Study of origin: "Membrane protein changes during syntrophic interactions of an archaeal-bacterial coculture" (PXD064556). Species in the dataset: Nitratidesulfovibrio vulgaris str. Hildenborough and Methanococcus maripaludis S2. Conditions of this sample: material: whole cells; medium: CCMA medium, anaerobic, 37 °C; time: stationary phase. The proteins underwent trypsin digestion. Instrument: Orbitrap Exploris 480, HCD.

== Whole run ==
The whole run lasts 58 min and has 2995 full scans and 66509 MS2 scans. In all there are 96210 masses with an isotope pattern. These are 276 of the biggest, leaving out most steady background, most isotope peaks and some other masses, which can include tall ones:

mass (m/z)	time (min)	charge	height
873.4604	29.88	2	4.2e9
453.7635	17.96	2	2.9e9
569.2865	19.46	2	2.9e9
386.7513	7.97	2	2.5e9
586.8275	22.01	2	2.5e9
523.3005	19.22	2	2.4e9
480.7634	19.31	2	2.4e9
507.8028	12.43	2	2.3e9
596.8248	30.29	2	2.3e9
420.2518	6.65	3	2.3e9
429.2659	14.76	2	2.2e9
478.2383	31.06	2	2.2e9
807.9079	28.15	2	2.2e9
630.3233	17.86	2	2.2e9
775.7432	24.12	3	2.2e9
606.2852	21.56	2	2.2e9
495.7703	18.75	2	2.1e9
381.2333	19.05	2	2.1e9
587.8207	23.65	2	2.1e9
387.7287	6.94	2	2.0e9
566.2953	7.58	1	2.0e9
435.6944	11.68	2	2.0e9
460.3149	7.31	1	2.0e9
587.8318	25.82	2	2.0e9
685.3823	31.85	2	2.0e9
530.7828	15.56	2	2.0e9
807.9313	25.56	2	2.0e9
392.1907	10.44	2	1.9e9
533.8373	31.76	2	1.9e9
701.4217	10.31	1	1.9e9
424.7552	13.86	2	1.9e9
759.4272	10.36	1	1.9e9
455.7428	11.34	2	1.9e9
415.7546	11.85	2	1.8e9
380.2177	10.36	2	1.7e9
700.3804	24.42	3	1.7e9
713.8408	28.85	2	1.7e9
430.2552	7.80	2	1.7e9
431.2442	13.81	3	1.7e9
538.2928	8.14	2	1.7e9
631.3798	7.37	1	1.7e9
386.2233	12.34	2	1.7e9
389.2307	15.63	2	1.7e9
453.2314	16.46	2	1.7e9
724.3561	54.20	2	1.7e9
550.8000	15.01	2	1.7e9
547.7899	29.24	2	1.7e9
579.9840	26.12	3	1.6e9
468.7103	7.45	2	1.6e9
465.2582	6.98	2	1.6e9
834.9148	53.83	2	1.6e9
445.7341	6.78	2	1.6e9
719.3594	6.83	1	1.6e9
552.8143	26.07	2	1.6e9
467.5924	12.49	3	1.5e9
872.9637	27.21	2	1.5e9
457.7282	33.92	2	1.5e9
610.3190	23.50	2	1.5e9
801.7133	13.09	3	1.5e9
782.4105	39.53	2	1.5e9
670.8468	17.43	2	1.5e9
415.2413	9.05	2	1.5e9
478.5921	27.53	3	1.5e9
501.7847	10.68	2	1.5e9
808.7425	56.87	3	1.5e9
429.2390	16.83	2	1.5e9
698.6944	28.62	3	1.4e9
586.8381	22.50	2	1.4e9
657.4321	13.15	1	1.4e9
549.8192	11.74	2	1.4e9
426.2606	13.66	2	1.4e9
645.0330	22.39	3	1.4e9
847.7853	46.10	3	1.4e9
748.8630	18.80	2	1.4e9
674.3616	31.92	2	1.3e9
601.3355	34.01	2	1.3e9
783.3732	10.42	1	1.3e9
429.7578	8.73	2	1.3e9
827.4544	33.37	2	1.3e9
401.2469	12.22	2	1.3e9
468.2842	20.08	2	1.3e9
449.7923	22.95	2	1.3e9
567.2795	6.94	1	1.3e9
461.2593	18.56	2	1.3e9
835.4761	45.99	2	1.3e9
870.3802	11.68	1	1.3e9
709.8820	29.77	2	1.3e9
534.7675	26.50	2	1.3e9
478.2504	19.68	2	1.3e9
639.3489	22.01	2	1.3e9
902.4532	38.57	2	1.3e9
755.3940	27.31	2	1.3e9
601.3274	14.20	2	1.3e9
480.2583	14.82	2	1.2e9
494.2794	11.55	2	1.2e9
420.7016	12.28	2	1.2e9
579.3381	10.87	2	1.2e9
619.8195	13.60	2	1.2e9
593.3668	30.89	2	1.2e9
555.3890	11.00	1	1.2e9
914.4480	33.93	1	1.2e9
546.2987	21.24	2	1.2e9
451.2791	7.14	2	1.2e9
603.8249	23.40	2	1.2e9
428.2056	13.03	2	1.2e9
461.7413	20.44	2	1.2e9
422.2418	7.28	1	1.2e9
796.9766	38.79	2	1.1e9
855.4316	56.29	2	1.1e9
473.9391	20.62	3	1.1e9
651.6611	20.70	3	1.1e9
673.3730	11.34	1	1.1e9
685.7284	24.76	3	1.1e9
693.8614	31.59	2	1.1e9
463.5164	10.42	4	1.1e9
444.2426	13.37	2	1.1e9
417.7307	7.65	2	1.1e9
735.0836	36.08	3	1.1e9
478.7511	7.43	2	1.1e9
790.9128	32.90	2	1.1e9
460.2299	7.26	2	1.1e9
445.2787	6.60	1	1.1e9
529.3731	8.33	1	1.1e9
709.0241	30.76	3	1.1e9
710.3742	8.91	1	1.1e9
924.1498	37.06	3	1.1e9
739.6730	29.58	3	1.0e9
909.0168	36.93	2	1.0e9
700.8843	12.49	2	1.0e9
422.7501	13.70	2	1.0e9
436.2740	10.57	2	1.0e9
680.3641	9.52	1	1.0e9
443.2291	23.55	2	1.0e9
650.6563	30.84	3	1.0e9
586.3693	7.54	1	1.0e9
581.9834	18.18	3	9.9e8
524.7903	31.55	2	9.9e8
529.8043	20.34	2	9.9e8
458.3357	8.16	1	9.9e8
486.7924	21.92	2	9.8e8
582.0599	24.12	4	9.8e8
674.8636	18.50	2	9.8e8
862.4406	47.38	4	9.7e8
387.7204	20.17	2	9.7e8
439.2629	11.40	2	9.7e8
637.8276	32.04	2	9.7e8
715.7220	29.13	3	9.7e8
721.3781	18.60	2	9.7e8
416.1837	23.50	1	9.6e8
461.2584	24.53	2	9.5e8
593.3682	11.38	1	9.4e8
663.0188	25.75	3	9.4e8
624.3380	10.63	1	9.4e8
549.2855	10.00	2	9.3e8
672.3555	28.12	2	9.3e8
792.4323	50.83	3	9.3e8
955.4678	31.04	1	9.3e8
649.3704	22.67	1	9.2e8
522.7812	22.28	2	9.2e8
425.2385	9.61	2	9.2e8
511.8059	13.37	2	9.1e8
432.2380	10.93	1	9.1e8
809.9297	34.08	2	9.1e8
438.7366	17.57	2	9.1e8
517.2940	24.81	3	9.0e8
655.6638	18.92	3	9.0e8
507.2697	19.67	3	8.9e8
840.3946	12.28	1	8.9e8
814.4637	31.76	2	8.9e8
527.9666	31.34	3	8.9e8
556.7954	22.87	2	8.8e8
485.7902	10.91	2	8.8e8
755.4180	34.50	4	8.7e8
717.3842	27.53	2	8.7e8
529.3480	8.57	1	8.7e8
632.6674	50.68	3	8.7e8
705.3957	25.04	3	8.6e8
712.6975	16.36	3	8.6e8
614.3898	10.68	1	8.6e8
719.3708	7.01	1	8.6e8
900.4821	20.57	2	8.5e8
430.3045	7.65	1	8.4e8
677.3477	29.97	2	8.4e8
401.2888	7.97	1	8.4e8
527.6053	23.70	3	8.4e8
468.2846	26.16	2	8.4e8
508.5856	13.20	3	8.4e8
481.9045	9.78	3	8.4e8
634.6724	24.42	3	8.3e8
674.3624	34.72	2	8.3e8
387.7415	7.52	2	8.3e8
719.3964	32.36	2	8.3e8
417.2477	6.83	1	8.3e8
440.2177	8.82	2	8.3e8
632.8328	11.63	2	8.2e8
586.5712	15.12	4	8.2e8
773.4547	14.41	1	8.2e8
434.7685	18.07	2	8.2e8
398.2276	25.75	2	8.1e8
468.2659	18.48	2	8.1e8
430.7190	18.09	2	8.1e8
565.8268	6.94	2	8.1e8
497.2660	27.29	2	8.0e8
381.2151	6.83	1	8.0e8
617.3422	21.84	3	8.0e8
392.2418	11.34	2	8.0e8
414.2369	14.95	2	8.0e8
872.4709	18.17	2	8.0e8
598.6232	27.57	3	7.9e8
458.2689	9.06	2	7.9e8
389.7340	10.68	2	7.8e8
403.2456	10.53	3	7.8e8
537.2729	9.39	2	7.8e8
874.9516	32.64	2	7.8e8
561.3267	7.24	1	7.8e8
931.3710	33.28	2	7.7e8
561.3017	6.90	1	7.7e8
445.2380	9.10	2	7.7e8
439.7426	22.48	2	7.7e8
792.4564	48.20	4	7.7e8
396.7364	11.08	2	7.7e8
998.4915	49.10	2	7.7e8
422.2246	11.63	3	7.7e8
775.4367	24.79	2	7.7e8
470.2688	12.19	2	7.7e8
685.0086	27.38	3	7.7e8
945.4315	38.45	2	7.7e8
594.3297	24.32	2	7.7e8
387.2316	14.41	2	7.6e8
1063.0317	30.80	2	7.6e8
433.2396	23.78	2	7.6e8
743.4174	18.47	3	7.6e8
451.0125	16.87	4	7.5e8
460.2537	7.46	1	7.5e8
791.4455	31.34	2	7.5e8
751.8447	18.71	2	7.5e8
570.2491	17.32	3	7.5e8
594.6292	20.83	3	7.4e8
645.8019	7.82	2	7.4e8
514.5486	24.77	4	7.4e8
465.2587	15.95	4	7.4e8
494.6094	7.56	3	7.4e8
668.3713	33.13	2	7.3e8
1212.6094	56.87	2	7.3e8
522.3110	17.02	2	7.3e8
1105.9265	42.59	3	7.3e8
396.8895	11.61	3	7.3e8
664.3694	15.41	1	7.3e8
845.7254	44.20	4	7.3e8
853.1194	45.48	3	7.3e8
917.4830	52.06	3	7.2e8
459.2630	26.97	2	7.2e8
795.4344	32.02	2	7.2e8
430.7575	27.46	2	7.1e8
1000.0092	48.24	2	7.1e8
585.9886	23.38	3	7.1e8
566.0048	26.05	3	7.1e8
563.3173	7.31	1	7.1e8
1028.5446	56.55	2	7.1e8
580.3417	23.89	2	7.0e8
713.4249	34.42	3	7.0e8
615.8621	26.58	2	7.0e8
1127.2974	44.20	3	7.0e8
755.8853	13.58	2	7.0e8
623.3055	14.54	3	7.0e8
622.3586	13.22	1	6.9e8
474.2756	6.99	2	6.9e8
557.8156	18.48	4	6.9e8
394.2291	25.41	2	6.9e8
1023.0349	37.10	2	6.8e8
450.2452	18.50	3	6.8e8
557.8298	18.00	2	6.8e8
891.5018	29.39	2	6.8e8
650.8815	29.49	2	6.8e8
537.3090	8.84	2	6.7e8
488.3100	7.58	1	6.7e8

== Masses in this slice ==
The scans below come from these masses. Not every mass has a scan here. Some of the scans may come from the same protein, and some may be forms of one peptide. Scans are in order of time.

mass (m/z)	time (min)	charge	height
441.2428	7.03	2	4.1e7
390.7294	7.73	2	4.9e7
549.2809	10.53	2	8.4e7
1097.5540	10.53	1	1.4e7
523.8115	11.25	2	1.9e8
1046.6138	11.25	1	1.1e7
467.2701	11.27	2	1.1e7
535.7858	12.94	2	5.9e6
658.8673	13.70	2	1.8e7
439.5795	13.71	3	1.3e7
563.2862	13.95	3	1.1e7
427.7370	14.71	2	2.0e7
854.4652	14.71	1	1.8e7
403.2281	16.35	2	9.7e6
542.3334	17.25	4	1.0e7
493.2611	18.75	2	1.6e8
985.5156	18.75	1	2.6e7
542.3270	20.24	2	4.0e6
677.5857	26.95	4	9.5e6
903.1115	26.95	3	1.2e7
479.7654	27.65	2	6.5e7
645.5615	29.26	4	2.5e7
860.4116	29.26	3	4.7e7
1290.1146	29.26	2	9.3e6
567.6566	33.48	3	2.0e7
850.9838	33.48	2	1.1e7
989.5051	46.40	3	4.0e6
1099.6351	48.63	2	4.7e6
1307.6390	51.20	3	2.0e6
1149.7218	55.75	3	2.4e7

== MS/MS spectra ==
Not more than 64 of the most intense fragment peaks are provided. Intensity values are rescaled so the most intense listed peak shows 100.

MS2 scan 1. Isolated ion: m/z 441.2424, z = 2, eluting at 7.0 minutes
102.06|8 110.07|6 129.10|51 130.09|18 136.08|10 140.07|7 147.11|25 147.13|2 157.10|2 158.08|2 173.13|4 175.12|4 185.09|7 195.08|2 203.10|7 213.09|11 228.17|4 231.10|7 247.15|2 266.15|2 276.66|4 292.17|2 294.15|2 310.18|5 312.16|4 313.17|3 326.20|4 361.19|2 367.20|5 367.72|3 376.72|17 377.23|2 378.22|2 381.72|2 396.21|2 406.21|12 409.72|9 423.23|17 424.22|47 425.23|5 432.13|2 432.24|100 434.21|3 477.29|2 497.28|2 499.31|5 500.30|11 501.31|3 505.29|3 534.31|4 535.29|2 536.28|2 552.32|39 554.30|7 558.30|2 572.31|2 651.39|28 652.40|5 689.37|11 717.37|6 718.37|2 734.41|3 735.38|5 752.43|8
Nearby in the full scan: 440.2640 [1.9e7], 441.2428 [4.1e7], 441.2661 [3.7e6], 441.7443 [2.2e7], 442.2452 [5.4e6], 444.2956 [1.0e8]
Top candidate: ETVKGGYK
Certainty: confident
Lower-ranked matches: none close
Fragment matches: 102.06: a1+, 129.10: y1-H2O+, 130.09: y1-NH3+, 136.08: immonium Y, 147.11: y1+, 203.10: a2+, 213.09: b2-H2O+, 228.17: internal VK, 231.10: b2+, 276.66: y5++, 310.18: y2+, 312.16: b3-H2O+, 326.20: y6++, 367.20: y3+, 367.72: y7-H2O++, 376.72: y7++, 406.21: y4-H2O+, 424.22: y4+, 432.24: precursor-H2O++, 497.28: b5-H2O+, 535.29: y5-NH3+, 552.32: y5+, 554.30: b6-H2O+, 572.31: b6+, 651.39: y6+, 752.43: y7+

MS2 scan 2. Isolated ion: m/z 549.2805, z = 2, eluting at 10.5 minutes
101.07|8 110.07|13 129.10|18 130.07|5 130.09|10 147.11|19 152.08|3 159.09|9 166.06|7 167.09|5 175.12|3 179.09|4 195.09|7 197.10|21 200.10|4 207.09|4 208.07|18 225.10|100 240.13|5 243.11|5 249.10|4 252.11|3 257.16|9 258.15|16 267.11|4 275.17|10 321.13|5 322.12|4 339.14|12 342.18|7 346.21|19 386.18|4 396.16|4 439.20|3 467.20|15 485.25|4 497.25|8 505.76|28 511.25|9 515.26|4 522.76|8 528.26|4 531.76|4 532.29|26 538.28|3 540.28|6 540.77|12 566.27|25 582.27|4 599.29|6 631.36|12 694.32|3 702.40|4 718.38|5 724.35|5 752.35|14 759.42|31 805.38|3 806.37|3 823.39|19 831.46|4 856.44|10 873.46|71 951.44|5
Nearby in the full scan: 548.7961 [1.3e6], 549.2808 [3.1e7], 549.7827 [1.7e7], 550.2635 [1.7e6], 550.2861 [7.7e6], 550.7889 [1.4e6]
Top candidate: SHNGAVWAQK
Certainty: confident
Lower-ranked matches: none close
Fragment matches: 101.07: immonium Q, 110.07: immonium H, 129.10: y1-H2O+, 130.09: y1-NH3+, 147.11: y1+, 159.09: immonium W, 197.10: a2+, 200.10: internal AQ, 207.09: b2-H2O+, 225.10: b2+, 243.11: internal NGA, 252.11: internal HN, 257.16: y2-H2O+, 258.15: y2-NH3+, 275.17: y2+, 321.13: b3-H2O+, 322.12: b3-NH3+, 339.14: b3+, 342.18: internal NGAV, 346.21: y3+, 386.18: internal WAQ, 396.16: b4+, 439.20: a5+, 467.20: b5+, 485.25: internal VWAQ, 497.25: y9-NH3++, 505.76: y9++, 515.26: y4-NH3+, 532.29: y4+, 538.28: a6+, 540.28: precursor-H2O++, 540.77: precursor-NH3++, 566.27: b6+, 631.36: y5+, 702.40: y6+, 724.35: a7+, 752.35: b7+, 759.42: y7+, 805.38: b8-H2O+, 806.37: b8-NH3+, 823.39: b8+, 856.44: y8-NH3+, 873.46: y8+, 951.44: b9+

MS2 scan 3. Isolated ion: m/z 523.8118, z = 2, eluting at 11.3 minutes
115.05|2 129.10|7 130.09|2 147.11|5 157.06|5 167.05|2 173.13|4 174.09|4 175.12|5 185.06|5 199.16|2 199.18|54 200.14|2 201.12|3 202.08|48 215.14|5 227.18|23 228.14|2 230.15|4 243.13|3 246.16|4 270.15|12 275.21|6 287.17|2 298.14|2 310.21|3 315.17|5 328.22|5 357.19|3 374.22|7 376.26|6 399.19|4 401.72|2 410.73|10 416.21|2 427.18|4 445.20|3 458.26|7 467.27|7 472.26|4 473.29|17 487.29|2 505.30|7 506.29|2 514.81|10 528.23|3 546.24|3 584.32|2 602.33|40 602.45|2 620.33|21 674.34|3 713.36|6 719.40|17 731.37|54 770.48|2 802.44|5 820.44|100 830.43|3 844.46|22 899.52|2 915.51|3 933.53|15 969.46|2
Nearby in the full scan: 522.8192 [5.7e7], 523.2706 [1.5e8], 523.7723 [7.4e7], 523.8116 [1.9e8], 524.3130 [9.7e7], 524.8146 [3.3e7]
Top candidate: LLTVDETKK
Certainty: confident
Lower-ranked matches: none close
Fragment matches: 129.10: y1-H2O+, 130.09: y1-NH3+, 147.11: y1+, 173.13: internal TV-CO, 199.18: a2+, 201.12: internal TV, 215.14: internal LT, 227.18: b2+, 230.15: internal TK, 275.21: y2+, 310.21: b3-H2O+, 328.22: b3+, 376.26: y3+, 401.72: y7-H2O++, 410.73: y7++, 445.20: internal TVDE, 458.26: y8-H2O++, 467.27: y8++, 487.29: y4-H2O+, 505.30: y4+, 514.81: precursor-H2O++, 620.33: y5+, 719.40: y6+, 802.44: y7-H2O+, 820.44: y7+, 915.51: y8-H2O+, 933.53: y8+
Probable co-eluting peptide: SNIEEVQAR, charge 2, m/z 523.27; its peaks: 175.12: y1+, 202.08: b2+, 246.16: y2+, 315.17: b3+, 374.22: y3+, 473.29: y4+, 602.33: y5+, 731.37: y6+, 844.46: y7+

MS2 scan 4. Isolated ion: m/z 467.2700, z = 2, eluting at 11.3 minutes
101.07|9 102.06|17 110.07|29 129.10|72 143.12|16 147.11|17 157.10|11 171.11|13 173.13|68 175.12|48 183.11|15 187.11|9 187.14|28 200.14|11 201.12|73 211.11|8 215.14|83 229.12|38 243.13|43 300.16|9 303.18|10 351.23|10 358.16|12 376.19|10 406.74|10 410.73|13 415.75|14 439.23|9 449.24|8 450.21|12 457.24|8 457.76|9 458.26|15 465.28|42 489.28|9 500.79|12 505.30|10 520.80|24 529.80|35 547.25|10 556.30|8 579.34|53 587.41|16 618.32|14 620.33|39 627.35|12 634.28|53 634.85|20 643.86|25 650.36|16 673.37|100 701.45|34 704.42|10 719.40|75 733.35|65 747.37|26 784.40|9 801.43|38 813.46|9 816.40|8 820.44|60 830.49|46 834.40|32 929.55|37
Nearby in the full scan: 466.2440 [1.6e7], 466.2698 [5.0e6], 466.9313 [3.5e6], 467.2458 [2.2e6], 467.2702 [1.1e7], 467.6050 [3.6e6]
Against scan 3, the neutral mass is about 113.08 Da lighter. The two peak together, so the shorter may have broken off the longer in the ion source. Shared peaks include scan 3's y1+, y4+, y5+, y6+, y7+ and y7++. Shifted by that mass: that scan's b3+ to 215.14 (b2+ here).
Top candidate: LTVDETKK
Certainty: confident
Lower-ranked matches: none close
Fragment matches: 102.06: immonium E, 129.10: y1-H2O+, 147.11: y1+, 187.14: a2+, 215.14: b2+, 410.73: y7++, 458.26: precursor-H2O++, 505.30: y4+, 620.33: y5+, 719.40: y6+, 820.44: y7+

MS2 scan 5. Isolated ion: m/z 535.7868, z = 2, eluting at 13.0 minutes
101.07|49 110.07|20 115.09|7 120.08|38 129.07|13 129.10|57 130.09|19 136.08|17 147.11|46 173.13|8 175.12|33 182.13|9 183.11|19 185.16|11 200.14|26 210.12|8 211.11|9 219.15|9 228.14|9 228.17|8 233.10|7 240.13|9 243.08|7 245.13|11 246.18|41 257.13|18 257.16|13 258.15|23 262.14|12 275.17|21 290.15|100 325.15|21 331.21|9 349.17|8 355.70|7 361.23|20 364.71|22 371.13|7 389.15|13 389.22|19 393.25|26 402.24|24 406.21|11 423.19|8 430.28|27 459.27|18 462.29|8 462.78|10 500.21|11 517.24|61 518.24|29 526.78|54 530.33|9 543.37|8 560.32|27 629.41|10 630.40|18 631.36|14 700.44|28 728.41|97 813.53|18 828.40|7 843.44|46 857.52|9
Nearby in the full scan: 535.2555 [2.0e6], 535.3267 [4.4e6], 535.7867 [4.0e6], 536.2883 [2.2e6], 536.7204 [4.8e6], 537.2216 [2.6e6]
Top candidate: QVDPATGNLR
Certainty: confident
Lower-ranked matches: none close
Fragment matches: 101.07: a1+, 175.12: y1+, 200.14: a2+, 210.12: b2-H2O+, 211.11: b2-NH3+, 228.14: b2+, 325.15: b3-H2O+, 355.70: y7-H2O++, 364.71: y7++, 423.19: b4-NH3+, 459.27: y4+, 526.78: precursor-H2O++, 560.32: y5+, 631.36: y6+, 728.41: y7+, 843.44: y8+

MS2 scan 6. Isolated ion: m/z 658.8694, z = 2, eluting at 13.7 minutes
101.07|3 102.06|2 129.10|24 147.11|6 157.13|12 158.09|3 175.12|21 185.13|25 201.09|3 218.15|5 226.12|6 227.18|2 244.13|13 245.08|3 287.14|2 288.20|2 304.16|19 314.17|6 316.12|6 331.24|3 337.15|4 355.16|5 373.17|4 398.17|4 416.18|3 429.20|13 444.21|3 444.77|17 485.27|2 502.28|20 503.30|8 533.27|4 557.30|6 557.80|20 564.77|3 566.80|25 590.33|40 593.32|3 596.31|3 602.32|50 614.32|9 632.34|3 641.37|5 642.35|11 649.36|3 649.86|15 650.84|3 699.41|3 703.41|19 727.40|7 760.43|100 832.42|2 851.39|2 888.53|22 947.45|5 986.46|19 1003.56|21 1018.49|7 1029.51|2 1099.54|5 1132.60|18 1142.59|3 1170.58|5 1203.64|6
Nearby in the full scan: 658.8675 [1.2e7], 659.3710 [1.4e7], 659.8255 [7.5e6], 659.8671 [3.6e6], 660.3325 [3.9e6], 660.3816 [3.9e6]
Top candidate: IAEDKGISSQLR
Certainty: confident
Lower-ranked matches: none close
Fragment matches: 101.07: immonium Q, 102.06: immonium E, 157.13: a2+, 158.09: y1-NH3+, 175.12: y1+, 185.13: b2+, 201.09: internal AE, 244.13: internal DK, 245.08: internal ED, 288.20: y2+, 314.17: b3+, 316.12: internal AED, 355.16: internal EDK-H2O, 373.17: internal EDK, 429.20: b4+, 444.21: internal AEDK, 444.77: y8++, 502.28: y9++, 503.30: y4+, 557.30: b5+, 557.80: y10-H2O++, 566.80: y10++, 590.33: y5+, 593.32: y11-H2O++, 596.31: b6-H2O+, 602.32: y11++, 614.32: b6+, 649.86: precursor-H2O++, 699.41: a7+, 703.41: y6+, 727.40: b7+, 760.43: y7+, 888.53: y8+, 1003.56: y9+, 1132.60: y10+, 1203.64: y11+
Probable co-eluting peptide: RADVEASAADIAK, charge 2, m/z 658.85; its peaks: 147.11: y1+, 218.15: y2+, 331.24: y3+, 986.46: b10+, 1099.54: b11+, 1170.58: b12+

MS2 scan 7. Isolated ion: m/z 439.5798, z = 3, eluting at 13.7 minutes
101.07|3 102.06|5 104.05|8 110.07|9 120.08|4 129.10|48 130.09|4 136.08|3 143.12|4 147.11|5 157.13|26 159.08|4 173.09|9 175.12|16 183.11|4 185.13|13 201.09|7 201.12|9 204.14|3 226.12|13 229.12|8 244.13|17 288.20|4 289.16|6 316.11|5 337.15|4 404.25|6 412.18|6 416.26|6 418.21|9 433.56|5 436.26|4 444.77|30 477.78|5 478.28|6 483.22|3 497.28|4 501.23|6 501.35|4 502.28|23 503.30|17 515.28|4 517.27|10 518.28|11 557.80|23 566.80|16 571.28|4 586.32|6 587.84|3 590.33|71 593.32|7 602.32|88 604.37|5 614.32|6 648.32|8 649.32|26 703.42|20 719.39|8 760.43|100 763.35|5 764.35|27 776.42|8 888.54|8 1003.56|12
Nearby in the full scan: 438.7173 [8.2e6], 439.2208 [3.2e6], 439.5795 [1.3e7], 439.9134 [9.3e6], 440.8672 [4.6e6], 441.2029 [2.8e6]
The same neutral mass as scan 6, at another charge and at about the same time. Shared peaks include scan 6's y6+, y7+, y8+, y8++, y9+, y9++, y10++ and y11++.
Top candidate: IAEDKGISSQLR
Certainty: confident
Lower-ranked matches: none close
Fragment matches: 101.07: immonium Q, 102.06: immonium E, 157.13: a2+, 173.09: internal AE-CO, 175.12: y1+, 183.11: internal IS-H2O, 185.13: b2+, 201.09: internal AE, 201.12: internal IS, 244.13: internal DK, 288.20: y2+, 316.11: internal AED, 416.26: y3+, 436.26: y8-NH3++, 444.77: y8++, 502.28: y9++, 503.30: y4+, 557.80: y10-H2O++, 566.80: y10++, 586.32: a6+, 590.33: y5+, 593.32: y11-H2O++, 602.32: y11++, 614.32: b6+, 703.42: y6+, 760.43: y7+, 888.54: y8+, 1003.56: y9+
Probable co-eluting peptide: TGDSISIGK, charge 2, m/z 439.24; its peaks: 147.11: y1+, 159.08: b2+, 204.14: y2+, 404.25: y4+, 604.37: y6+, 719.39: y7+, 776.42: y8+

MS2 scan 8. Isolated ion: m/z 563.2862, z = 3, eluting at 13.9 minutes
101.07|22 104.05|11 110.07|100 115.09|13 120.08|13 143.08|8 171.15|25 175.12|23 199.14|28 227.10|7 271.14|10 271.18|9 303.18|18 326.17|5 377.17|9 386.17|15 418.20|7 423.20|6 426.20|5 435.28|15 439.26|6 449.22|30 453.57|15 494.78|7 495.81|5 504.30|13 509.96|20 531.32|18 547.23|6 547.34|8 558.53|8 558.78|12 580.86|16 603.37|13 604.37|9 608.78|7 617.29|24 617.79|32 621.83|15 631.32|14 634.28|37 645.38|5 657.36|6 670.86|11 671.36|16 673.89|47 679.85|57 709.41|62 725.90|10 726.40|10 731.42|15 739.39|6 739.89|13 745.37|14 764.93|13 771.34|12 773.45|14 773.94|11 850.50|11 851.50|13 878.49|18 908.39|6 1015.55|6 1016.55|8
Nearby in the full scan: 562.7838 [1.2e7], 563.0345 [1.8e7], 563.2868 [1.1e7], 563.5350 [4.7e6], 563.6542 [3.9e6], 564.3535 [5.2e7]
Top candidate: not identified
Several fragments fit a peptide of similar m/z: RIYAVQFHPEVHHSEDGAR, charge 4, m/z 562.78; its peaks: 175.12: y1+, 303.18: y3+, 418.20: y4+, 634.28: y6+, 731.42: b6+, 771.34: y7+, 908.39: y8+, 1015.55: b8+

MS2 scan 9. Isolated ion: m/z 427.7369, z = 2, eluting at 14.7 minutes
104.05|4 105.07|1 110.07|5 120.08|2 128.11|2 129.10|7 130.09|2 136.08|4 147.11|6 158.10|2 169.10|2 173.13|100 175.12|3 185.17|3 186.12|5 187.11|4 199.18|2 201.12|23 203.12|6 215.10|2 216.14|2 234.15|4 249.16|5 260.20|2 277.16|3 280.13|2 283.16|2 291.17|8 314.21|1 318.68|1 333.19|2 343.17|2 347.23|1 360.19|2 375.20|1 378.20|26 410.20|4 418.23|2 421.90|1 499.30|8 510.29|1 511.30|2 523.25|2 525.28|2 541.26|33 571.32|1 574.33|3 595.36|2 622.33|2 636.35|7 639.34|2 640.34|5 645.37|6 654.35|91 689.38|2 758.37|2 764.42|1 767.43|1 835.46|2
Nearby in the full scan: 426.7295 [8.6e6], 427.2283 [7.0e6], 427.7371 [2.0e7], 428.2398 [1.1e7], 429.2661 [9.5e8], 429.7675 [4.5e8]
Top candidate: SILYSGSK
Certainty: confident
Lower-ranked matches: none close
Fragment matches: 129.10: y1-H2O+, 130.09: y1-NH3+, 136.08: immonium Y, 147.11: y1+, 173.13: a2+, 201.12: b2+, 216.14: y2-H2O+, 234.15: y2+, 249.16: internal LY-CO, 277.16: internal LY, 291.17: y3+, 314.21: b3+, 360.19: y4-H2O+, 378.20: y4+, 523.25: y5-H2O+, 541.26: y5+, 654.35: y6+, 767.43: y7+

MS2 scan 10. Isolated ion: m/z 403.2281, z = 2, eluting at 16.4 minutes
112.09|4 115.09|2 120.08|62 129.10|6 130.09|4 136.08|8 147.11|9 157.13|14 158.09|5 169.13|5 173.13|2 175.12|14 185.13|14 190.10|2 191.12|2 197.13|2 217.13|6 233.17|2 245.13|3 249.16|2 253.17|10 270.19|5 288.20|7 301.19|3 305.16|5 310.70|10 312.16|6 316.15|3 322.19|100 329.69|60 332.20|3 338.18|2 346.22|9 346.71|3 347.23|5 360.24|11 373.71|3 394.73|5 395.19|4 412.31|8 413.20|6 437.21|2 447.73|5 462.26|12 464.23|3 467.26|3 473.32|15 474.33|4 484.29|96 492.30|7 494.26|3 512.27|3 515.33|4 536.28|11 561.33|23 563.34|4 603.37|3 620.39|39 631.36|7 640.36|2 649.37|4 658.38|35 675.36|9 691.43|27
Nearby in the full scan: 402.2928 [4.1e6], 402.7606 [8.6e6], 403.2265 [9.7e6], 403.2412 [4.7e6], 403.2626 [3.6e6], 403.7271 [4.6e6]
Top candidate: FPVDTVK
Certainty: confident
Lower-ranked matches: none close
Fragment matches: 120.08: immonium F, 129.10: y1-H2O+, 130.09: y1-NH3+, 147.11: y1+, 217.13: a2+, 245.13: b2+, 312.16: internal PVD, 316.15: internal VDT, 329.69: y6++, 347.23: y3+, 413.20: internal PVDT, 462.26: y4+, 512.27: internal PVDTV, 561.33: y5+, 640.36: y6-H2O+, 658.38: y6+

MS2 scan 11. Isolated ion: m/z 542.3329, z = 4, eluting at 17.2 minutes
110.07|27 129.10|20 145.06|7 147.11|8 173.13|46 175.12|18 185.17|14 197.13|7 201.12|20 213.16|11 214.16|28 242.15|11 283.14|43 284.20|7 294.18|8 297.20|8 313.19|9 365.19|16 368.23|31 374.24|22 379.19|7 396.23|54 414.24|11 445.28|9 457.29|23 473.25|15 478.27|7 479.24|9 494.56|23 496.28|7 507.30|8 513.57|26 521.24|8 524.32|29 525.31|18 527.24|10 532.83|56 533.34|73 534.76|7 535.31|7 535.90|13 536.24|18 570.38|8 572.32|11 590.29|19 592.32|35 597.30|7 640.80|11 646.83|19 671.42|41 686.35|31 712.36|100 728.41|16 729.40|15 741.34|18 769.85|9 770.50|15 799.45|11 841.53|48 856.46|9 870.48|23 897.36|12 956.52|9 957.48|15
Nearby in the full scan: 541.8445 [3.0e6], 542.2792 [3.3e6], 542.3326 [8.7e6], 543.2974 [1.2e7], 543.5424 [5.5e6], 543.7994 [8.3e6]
Top candidate: unidentified
Several fragments fit a peptide of similar m/z: QIAVTLPGKR, charge 2, m/z 541.84; its peaks: 175.12: y1+, 242.15: b2+, 313.19: b3+, 457.29: y4+, 570.38: y5+, 671.42: y6+, 841.53: y8+

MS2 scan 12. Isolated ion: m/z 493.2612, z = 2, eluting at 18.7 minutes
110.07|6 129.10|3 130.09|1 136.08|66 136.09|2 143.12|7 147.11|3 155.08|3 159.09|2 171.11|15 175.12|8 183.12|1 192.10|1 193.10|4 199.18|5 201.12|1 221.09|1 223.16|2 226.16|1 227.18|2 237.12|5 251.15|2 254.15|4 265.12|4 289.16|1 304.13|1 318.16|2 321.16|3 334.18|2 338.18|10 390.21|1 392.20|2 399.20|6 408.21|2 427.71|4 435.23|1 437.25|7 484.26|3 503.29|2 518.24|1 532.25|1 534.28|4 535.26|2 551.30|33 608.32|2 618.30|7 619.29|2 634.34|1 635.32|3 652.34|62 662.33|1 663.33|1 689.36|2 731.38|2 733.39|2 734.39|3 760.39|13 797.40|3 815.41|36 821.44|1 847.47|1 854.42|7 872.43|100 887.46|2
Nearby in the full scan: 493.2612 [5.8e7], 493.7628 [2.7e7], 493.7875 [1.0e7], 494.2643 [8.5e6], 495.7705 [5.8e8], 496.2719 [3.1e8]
Top candidate: LGYTNVYR
Certainty: confident
Lower-ranked matches: none close
Fragment matches: 136.08: immonium Y, 143.12: a2+, 171.11: b2+, 175.12: y1+, 193.10: internal GY-CO, 221.09: internal GY, 237.12: internal YT-CO, 265.12: internal YT, 318.16: y5-NH3++, 321.16: y2-NH3+, 334.18: b3+, 338.18: y2+, 399.20: y6-H2O++, 408.21: y6++, 427.71: y7-H2O++, 435.23: b4+, 437.25: y3+, 484.26: precursor-H2O++, 551.30: y4+, 634.34: y5-H2O+, 635.32: y5-NH3+, 652.34: y5+, 797.40: y6-H2O+, 815.41: y6+, 854.42: y7-H2O+, 872.43: y7+

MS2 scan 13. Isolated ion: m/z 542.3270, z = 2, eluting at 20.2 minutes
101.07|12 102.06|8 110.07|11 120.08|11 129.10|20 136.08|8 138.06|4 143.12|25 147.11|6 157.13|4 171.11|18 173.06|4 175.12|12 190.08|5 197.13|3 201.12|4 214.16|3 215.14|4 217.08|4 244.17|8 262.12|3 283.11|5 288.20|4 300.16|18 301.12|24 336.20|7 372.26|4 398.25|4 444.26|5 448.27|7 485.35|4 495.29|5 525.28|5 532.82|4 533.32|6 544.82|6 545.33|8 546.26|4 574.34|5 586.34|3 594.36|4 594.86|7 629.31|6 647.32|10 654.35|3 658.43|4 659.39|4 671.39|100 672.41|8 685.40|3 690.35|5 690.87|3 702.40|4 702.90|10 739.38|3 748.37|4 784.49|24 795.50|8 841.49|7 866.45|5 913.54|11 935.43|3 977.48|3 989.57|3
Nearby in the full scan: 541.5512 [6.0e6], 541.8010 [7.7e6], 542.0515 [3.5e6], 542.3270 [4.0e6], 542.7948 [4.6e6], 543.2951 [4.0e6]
Top candidate: GLELGEIKPK
Certainty: confident
Lower-ranked matches: none close
Fragment matches: 102.06: immonium E, 129.10: y1-H2O+, 143.12: a2+, 147.11: y1+, 171.11: b2+, 244.17: y2+, 300.16: b3+, 372.26: y3+, 448.27: y8-H2O++, 485.35: y4+, 533.32: precursor-H2O++, 913.54: y8+

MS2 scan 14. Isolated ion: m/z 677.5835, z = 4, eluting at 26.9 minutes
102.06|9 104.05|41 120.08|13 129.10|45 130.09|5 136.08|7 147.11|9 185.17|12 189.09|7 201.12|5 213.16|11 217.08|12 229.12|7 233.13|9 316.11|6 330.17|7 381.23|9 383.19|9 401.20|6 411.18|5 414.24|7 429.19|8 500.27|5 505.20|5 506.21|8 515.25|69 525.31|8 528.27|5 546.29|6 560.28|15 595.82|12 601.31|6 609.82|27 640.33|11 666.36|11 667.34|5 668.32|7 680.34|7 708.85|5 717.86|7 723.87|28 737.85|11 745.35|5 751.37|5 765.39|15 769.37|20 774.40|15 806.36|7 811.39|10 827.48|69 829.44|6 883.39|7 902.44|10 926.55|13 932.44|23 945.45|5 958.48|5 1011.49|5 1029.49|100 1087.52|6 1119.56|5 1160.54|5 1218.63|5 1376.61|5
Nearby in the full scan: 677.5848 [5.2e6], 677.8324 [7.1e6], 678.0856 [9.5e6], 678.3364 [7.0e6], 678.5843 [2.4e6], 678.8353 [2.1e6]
Top candidate: KMMDGDKTVLVIDTMPYEDSYKK
Certainty: confident
Lower-ranked matches: none close
Fragment matches: 102.06: immonium E, 104.05: immonium M, 129.10: y1-H2O+, 130.09: y1-NH3+, 136.08: immonium Y, 147.11: y1+, 185.17: internal VL-CO, 189.09: internal DT-CO, 201.12: internal TV, 213.16: internal VL, 217.08: internal DT, 229.12: internal ID, 330.17: internal IDT, 505.20: internal PYED, 506.21: b4+, 515.25: y8++, 525.31: y4+, 560.28: b10++, 601.31: b11-NH3++, 609.82: b11++, 640.33: y5+, 666.36: b12++, 723.87: b13++, 745.35: y12++, 751.37: y6-H2O+, 765.39: b14-H2O++, 769.37: y6+, 774.40: b14++, 806.36: b7+, 932.44: y7+, 1011.49: y8-H2O+, 1029.49: y8+, 1119.56: b10+, 1160.54: y9+, 1218.63: b11+, 1376.61: y11+

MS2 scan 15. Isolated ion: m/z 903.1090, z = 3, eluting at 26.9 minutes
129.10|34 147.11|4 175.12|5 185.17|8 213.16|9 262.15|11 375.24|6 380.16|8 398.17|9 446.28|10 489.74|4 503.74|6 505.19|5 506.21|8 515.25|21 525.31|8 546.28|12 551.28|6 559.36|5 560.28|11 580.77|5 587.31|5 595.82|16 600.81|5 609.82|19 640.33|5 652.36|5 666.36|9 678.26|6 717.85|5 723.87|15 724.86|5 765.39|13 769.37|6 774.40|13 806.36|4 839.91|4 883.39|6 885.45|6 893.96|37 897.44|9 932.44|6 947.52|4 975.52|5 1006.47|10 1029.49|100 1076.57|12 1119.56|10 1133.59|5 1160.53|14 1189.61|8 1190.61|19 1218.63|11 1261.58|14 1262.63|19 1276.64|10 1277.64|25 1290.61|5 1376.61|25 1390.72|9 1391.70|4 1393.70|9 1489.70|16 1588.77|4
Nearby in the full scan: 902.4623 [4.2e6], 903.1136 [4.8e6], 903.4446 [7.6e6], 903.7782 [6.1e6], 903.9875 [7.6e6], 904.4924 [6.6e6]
The same neutral mass as scan 14, at another charge and at about the same time. Shared peaks include scan 14's y4+, y5+, y6+, y7+, y8+, y8++, y9+ and y11+.
Top candidate: KMMDGDKTVLVIDTMPYEDSYKK
Certainty: confident
Lower-ranked matches: none close
Fragment matches: 129.10: y1-H2O+, 147.11: y1+, 185.17: internal VL-CO, 213.16: internal VL, 503.74: b9++, 505.19: internal PYED, 506.21: b4+, 515.25: y8++, 525.31: y4+, 551.28: b10-H2O++, 560.28: b10++, 580.77: y9++, 600.81: b11-H2O++, 609.82: b11++, 640.33: y5+, 666.36: b12++, 678.26: b6+, 723.87: b13++, 765.39: b14-H2O++, 769.37: y6+, 774.40: b14++, 806.36: b7+, 839.91: b15++, 897.44: precursor-NH3+++, 932.44: y7+, 1006.47: b9+, 1029.49: y8+, 1119.56: b10+, 1160.53: y9+, 1218.63: b11+, 1261.58: y10+, 1376.61: y11+, 1489.70: y12+, 1588.77: y13+

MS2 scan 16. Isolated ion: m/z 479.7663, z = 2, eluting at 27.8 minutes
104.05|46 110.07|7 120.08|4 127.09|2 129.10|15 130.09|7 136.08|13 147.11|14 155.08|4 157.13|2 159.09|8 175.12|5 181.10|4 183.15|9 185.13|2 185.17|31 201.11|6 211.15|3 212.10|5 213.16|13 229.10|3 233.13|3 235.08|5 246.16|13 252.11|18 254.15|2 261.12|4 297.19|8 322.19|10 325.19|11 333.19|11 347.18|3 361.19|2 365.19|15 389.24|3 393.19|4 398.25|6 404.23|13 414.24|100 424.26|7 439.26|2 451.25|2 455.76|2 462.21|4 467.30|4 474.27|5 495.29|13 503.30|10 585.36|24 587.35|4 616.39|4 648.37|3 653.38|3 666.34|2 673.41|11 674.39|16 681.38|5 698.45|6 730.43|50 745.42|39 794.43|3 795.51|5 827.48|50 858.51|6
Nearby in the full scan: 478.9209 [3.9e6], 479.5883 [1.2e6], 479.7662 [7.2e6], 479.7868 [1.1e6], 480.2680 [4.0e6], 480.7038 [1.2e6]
Top candidate: MPGGIVAWK
Certainty: confident
Lower-ranked matches: none close
Fragment matches: 104.05: immonium M, 127.09: internal PG-CO, 129.10: y1-H2O+, 130.09: y1-NH3+, 147.11: y1+, 155.08: internal PG, 159.09: immonium W, 185.17: internal IV-CO, 201.11: a2+, 212.10: internal PGG, 213.16: internal IV, 229.10: b2+, 325.19: internal PGGI, 333.19: y2+, 404.23: y3+, 414.24: y8++, 424.26: internal PGGIV, 495.29: internal PGGIVA, 503.30: y4+, 616.39: y5+, 673.41: y6+, 730.43: y7+, 827.48: y8+

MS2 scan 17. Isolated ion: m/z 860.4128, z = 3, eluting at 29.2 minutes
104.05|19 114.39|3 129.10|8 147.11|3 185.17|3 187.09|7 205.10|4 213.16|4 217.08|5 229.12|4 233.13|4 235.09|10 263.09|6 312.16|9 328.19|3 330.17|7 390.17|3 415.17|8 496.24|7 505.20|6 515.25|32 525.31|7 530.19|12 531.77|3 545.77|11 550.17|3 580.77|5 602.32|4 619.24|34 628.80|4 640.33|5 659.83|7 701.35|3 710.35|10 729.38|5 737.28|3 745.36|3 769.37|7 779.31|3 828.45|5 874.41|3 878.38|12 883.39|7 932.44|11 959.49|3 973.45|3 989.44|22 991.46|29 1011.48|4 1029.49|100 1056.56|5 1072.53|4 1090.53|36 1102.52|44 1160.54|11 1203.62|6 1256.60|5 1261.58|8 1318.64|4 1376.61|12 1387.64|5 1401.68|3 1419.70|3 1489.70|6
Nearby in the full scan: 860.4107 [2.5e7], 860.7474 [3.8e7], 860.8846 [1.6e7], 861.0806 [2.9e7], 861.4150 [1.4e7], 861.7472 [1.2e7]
Compared with scan 14, this peptide measures about 128.09 Da lighter. The peaks in common include scan 14's y5+, y6+, y7+, y8+, y8++, y9+, y11+ and y12++. Shifted by that mass, divided by the ion's charge: scan 14's b10+ to 991.46 (b9+ here), b10++ to 496.24 (b9++ here), b11+ to 1090.53 (b10+ here), b11++ to 545.77 (b10++ here), b12++ to 602.32 (b11++ here).
Top candidate: MMDGDKTVLVIDTMPYEDSYKK
Certainty: confident
Lower-ranked matches: none close
Fragment matches: 104.05: immonium M, 129.10: y1-H2O+, 147.11: y1+, 185.17: internal VL-CO, 213.16: internal VL, 217.08: internal DT, 229.12: internal ID, 235.09: a2+, 263.09: b2+, 312.16: y5-NH3++, 328.19: internal VID, 330.17: internal IDT, 390.17: internal PYE, 496.24: b9++, 505.20: internal PYED, 515.25: y8++, 525.31: y4+, 545.77: b10++, 550.17: b5+, 580.77: y9++, 602.32: b11++, 640.33: y5+, 659.83: b12++, 701.35: b13-H2O++, 710.35: b13++, 745.36: y12++, 769.37: y6+, 779.31: b7+, 878.38: b8+, 932.44: y7+, 973.45: b9-H2O+, 991.46: b9+, 1011.48: y8-H2O+, 1029.49: y8+, 1072.53: b10-H2O+, 1090.53: b10+, 1160.54: y9+, 1203.62: b11+, 1261.58: y10+, 1318.64: b12+, 1376.61: y11+, 1401.68: b13-H2O+, 1419.70: b13+, 1489.70: y12+

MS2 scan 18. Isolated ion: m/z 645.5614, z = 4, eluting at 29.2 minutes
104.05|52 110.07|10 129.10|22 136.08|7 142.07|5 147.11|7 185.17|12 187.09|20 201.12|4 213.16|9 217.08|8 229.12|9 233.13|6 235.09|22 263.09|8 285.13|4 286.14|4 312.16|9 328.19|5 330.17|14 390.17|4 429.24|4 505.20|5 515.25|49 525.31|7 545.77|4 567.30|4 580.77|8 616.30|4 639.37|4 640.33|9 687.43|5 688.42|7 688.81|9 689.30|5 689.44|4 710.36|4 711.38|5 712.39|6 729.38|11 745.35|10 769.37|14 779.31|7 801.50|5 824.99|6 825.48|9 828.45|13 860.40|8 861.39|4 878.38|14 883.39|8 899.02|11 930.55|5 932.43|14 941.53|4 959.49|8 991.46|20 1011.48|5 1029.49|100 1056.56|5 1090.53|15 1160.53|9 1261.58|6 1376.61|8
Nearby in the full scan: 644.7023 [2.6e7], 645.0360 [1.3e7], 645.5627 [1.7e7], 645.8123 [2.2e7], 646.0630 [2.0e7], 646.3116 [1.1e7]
Same neutral mass as scan 17, in a different charge state and at about the same time. The peaks in common include that scan's y6+, y8+, y8++, y9+, y9++, y10+, y11+ and y12++.
Top candidate: MMDGDKTVLVIDTMPYEDSYKK
Certainty: confident
Lower-ranked matches: none close
Fragment matches: 104.05: immonium M, 129.10: y1-H2O+, 136.08: immonium Y, 147.11: y1+, 185.17: internal VL-CO, 201.12: internal TV, 213.16: internal VL, 217.08: internal DT, 229.12: internal ID, 235.09: a2+, 263.09: b2+, 312.16: y5-NH3++, 328.19: internal VID, 330.17: internal IDT, 390.17: internal PYE, 429.24: internal VIDT, 505.20: internal PYED, 515.25: y8++, 525.31: y4+, 545.77: b10++, 580.77: y9++, 640.33: y5+, 688.81: y11++, 745.35: y12++, 769.37: y6+, 779.31: b7+, 878.38: b8+, 991.46: b9+, 1011.48: y8-H2O+, 1029.49: y8+, 1090.53: b10+, 1160.53: y9+, 1261.58: y10+, 1376.61: y11+

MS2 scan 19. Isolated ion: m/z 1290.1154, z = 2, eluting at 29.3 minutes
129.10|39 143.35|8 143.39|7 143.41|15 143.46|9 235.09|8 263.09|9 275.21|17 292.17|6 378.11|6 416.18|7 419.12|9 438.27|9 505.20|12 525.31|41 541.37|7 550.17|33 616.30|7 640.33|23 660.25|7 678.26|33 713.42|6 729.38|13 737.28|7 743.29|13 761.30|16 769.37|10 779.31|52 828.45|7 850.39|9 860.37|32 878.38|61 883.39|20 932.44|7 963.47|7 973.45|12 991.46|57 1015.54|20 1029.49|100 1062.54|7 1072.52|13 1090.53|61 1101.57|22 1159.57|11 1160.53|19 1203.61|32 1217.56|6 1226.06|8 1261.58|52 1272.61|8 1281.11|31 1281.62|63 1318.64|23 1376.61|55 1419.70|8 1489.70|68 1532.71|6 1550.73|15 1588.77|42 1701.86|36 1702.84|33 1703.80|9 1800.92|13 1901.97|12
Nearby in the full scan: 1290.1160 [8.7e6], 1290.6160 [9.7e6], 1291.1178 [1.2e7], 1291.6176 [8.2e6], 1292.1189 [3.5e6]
The same neutral mass as scan 18, at another charge and at about the same time. The peaks in common include scan 18's b9+, b10+, y4+, y5+, y8+, y9+, y10+ and y11+.
Top candidate: MMDGDKTVLVIDTMPYEDSYKK
Certainty: confident
Lower-ranked matches: none close
Fragment matches: 129.10: y1-H2O+, 235.09: a2+, 263.09: b2+, 275.21: y2+, 292.17: internal YK, 378.11: b3+, 416.18: internal DGDK, 419.12: internal MDGD, 438.27: y3+, 505.20: internal PYED, 525.31: y4+, 550.17: b5+, 640.33: y5+, 660.25: b6-H2O+, 678.26: b6+, 761.30: b7-H2O+, 779.31: b7+, 850.39: a8+, 860.37: b8-H2O+, 878.38: b8+, 932.44: y7+, 963.47: a9+, 973.45: b9-H2O+, 991.46: b9+, 1015.54: y17++, 1029.49: y8+, 1062.54: a10+, 1072.52: b10-H2O+, 1090.53: b10+, 1101.57: y19++, 1160.53: y9+, 1203.61: b11+, 1261.58: y10+, 1281.11: precursor-H2O++, 1281.62: precursor-H2O++ isotope, 1318.64: b12+, 1376.61: y11+, 1419.70: b13+, 1489.70: y12+, 1532.71: b14-H2O+, 1550.73: b14+, 1588.77: y13+, 1701.86: y14+, 1800.92: y15+, 1901.97: y16+

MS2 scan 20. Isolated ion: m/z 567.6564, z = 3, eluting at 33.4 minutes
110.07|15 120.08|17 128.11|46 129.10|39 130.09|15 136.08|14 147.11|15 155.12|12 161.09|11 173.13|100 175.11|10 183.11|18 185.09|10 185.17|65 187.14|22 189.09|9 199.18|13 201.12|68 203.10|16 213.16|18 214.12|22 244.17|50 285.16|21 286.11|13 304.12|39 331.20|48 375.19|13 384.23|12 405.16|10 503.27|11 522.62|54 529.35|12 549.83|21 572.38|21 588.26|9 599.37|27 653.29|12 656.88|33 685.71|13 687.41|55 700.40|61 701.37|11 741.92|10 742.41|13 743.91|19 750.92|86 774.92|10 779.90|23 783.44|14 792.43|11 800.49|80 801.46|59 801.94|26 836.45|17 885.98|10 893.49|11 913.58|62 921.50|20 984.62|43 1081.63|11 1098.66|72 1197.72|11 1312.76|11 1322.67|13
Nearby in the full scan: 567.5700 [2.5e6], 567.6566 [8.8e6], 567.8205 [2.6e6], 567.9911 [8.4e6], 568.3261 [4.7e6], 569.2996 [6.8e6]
Top candidate: VTTSDVNALIDKISPK
Certainty: confident
Lower-ranked matches: none close
Fragment matches: 129.10: y1-H2O+, 130.09: y1-NH3+, 147.11: y1+, 161.09: internal TS-CO, 173.13: a2+, 175.11: internal TT-CO, 183.11: b2-H2O+, 185.09: internal SP, 189.09: internal TS, 201.12: b2+, 203.10: internal TT, 214.12: internal VN, 244.17: y2+, 285.16: internal VNA, 286.11: internal TSD-H2O, 304.12: internal TSD, 331.20: y3+, 405.16: internal TTSD, 549.83: y10++, 572.38: y5+, 599.37: y11++, 656.88: y12++, 687.41: y6+, 700.40: y13++, 741.92: y14-H2O++, 742.41: y14-NH3++, 750.92: y14++, 792.43: y15-H2O++, 800.49: y7+, 913.58: y8+, 984.62: y9+, 1081.63: y10-NH3+, 1098.66: y10+, 1197.72: y11+, 1312.76: y12+

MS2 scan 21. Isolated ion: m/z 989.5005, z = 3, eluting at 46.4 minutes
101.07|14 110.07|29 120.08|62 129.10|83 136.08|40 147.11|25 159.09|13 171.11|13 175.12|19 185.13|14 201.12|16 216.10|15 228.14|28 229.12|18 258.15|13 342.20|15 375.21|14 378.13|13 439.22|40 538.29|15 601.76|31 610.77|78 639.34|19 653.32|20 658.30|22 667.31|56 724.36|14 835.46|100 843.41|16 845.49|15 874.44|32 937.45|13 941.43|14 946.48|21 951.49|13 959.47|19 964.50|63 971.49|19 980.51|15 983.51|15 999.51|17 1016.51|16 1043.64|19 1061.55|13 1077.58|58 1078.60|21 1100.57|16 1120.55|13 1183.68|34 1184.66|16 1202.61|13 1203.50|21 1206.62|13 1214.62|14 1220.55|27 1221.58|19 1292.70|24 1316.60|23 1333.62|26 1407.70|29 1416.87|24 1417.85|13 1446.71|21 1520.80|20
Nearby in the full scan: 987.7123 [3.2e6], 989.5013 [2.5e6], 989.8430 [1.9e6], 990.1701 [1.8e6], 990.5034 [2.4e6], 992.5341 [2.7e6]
Top candidate: QGWDKDIDFDLIIDSQLEPVTVYEK
Certainty: confident
Lower-ranked matches: none close
Fragment matches: 101.07: a1+, 120.08: immonium F, 129.10: y1-H2O+, 136.08: immonium Y, 147.11: y1+, 159.09: immonium W, 201.12: internal VT, 216.10: internal SQ, 229.12: internal DI, 258.15: y2-H2O+, 342.20: internal DLI, 378.13: internal DFD, 439.22: y3+, 538.29: y4+, 601.76: b10-H2O++, 610.77: b10++, 639.34: y5+, 658.30: b11-H2O++, 667.31: b11++, 835.46: y7+, 843.41: b7+, 946.48: y8-H2O+, 964.50: y8+, 983.51: precursor-H2O+++, 1077.58: y9+, 1203.50: b10-NH3+, 1220.55: b10+, 1292.70: y11+, 1316.60: b11-NH3+, 1333.62: b11+, 1407.70: y12+, 1446.71: b12+, 1520.80: y13+

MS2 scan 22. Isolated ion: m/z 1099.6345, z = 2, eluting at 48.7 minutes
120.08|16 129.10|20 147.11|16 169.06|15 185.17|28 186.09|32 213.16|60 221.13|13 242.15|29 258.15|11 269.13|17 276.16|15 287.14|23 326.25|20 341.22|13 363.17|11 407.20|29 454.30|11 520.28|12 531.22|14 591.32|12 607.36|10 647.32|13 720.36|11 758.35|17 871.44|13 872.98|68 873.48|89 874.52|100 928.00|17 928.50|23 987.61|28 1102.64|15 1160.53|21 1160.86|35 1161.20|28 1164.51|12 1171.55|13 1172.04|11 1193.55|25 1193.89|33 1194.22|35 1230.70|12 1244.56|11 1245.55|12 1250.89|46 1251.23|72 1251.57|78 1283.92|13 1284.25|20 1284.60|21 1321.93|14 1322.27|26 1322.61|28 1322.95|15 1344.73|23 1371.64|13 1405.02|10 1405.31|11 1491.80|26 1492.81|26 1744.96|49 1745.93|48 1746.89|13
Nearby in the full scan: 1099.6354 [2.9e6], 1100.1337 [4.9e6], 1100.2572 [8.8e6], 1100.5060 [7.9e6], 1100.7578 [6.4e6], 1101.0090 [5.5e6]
Top candidate: IVIQPGVFNQDIPGLTLFAR
Certainty: probable
Lower-ranked matches: none close
Fragment matches: 120.08: immonium F, 185.17: a2+, 213.16: b2+, 326.25: b3+, 341.22: internal VIQ, 454.30: b4+, 607.36: y5+, 872.98: y16++, 873.48: y16++ isotope, 874.52: y8+, 928.00: y17-H2O++, 928.50: y17-NH3++, 987.61: y9+, 1102.64: y10+, 1230.70: y11+, 1344.73: y12+, 1491.80: y13+, 1492.81: y13+ isotope, 1744.96: y16+
Probable co-eluting peptide: GQTFNVGDVPAEYRDQYDAMRFEMIEAVAEEDEALMEK, charge 4, m/z 1100.00; its peaks: 147.11: y1+, 186.09: b2+, 276.16: y2+, 287.14: b3+, 407.20: y3+, 520.28: y4+, 591.32: y5+, 647.32: b6+, 720.36: y6+

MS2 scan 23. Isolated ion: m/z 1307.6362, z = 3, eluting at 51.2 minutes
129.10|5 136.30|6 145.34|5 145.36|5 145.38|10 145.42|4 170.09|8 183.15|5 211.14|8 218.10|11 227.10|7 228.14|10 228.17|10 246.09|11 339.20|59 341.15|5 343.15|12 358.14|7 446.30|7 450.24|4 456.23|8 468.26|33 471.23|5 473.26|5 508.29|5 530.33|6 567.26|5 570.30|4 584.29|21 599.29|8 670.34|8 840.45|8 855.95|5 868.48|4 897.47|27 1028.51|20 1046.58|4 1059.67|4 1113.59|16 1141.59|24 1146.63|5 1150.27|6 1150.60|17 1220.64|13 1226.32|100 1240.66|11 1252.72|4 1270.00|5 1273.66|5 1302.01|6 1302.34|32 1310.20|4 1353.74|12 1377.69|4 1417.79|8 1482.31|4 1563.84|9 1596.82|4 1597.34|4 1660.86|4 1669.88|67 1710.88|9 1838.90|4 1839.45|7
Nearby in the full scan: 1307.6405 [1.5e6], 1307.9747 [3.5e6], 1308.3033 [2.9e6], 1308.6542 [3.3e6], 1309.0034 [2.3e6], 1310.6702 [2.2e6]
Top candidate: LNLGSLGYNYSNLDDNTEINPEMLVLMGGLAMPHSK
Certainty: probable
Lower-ranked matches: none close
Fragment matches: 129.10: y1-H2O+, 228.14: b2+, 341.15: internal NPE, 358.14: internal PEM, 450.24: y4-H2O+, 468.26: y4+, 471.23: internal PEML, 570.30: internal PEMLV, 599.29: y5+, 670.34: y6+, 840.45: y8+, 855.95: y16++, 897.47: y9+, 1028.51: y10+, 1141.59: y11+, 1240.66: y12+, 1353.74: y13+, 1596.82: y15-NH3+, 1710.88: y16+, 1838.90: y34-NH3++
Probable co-eluting peptide: NMPLQPDYEKSDVISILNELVGEYDRSKIESLVK, charge 3, m/z 1308.02; its peaks: 246.09: b2+, 343.15: b3+, 446.30: y4+, 456.23: b4+, 584.29: b5+

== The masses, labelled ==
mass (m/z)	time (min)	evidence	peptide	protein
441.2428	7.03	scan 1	ETVKGGYK	Rhodanese-like domain protein (Q727V2)
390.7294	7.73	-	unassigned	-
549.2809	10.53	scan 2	SHNGAVWAQK	Rhodanese-like domain protein (Q727V2)
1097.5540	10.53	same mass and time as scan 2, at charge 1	SHNGAVWAQK	Rhodanese-like domain protein (Q727V2)
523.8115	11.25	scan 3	LLTVDETKK	Rhodanese-like domain protein (Q727V2)
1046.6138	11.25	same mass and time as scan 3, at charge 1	LLTVDETKK	Rhodanese-like domain protein (Q727V2)
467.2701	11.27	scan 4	LTVDETKK	Rhodanese-like domain protein (Q727V2)
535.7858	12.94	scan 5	QVDPATGNLR	Permease, putative (Q72BH4)
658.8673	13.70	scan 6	IAEDKGISSQLR	DUF2124 domain-containing protein (Q6LZF2)
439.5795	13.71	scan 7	IAEDKGISSQLR	DUF2124 domain-containing protein (Q6LZF2)
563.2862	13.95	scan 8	unassigned	-
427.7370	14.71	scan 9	SILYSGSK	DUF2124 domain-containing protein (Q6LZF2)
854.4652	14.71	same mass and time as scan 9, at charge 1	SILYSGSK	DUF2124 domain-containing protein (Q6LZF2)
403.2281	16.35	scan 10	FPVDTVK	Rhodanese-like domain protein (Q727V2)
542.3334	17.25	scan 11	unassigned	-
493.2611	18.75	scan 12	LGYTNVYR	Rhodanese-like domain protein (Q727V2)
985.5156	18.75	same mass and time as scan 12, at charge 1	LGYTNVYR	Rhodanese-like domain protein (Q727V2)
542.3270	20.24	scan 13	GLELGEIKPK	Permease, putative (Q72BH4)
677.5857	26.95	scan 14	KMMDGDKTVLVIDTMPYEDSYKK	Rhodanese-like domain protein (Q727V2)
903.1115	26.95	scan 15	KMMDGDKTVLVIDTMPYEDSYKK	Rhodanese-like domain protein (Q727V2)
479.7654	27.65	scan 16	MPGGIVAWK	Rhodanese-like domain protein (Q727V2)
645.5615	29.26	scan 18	MMDGDKTVLVIDTMPYEDSYKK	Rhodanese-like domain protein (Q727V2)
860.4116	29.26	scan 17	MMDGDKTVLVIDTMPYEDSYKK	Rhodanese-like domain protein (Q727V2)
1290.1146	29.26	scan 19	MMDGDKTVLVIDTMPYEDSYKK	Rhodanese-like domain protein (Q727V2)
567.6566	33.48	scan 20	VTTSDVNALIDKISPK	DUF2124 domain-containing protein (Q6LZF2)
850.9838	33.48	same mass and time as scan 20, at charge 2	VTTSDVNALIDKISPK	DUF2124 domain-containing protein (Q6LZF2)
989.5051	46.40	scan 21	QGWDKDIDFDLIIDSQLEPVTVYEK	DUF2124 domain-containing protein (Q6LZF2)
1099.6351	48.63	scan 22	IVIQPGVFNQDIPGLTLFAR	Permease, putative (Q72BH4)
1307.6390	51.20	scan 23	LNLGSLGYNYSNLDDNTEINPEMLVLMGGLAMPHSK	DUF2124 domain-containing protein (Q6LZF2)
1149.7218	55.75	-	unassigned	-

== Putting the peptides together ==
- Scans 1, 2, 3, 4, 10, 12, 14, 15, 16, 17, 18 and 19: 9 peptides of Rhodanese-like domain protein (DVU_2752, Q727V2, Nitratidesulfovibrio vulgaris). These scans cover residues 43-81, 137-163 and 167-173 of its 173 residues.
- Scans 5, 13 and 22: 3 peptides of Permease, putative (DVU_1662, Q72BH4, Nitratidesulfovibrio vulgaris). These scans cover residues 136-165 and 234-243 of its 380 residues.
- Scans 6, 7, 9, 20, 21 and 23: 5 peptides of DUF2124 domain-containing protein (MMP0677, Q6LZF2, Methanococcus maripaludis). These scans cover residues 4-15, 28-35, 69-120 and 134-158 of its 158 residues.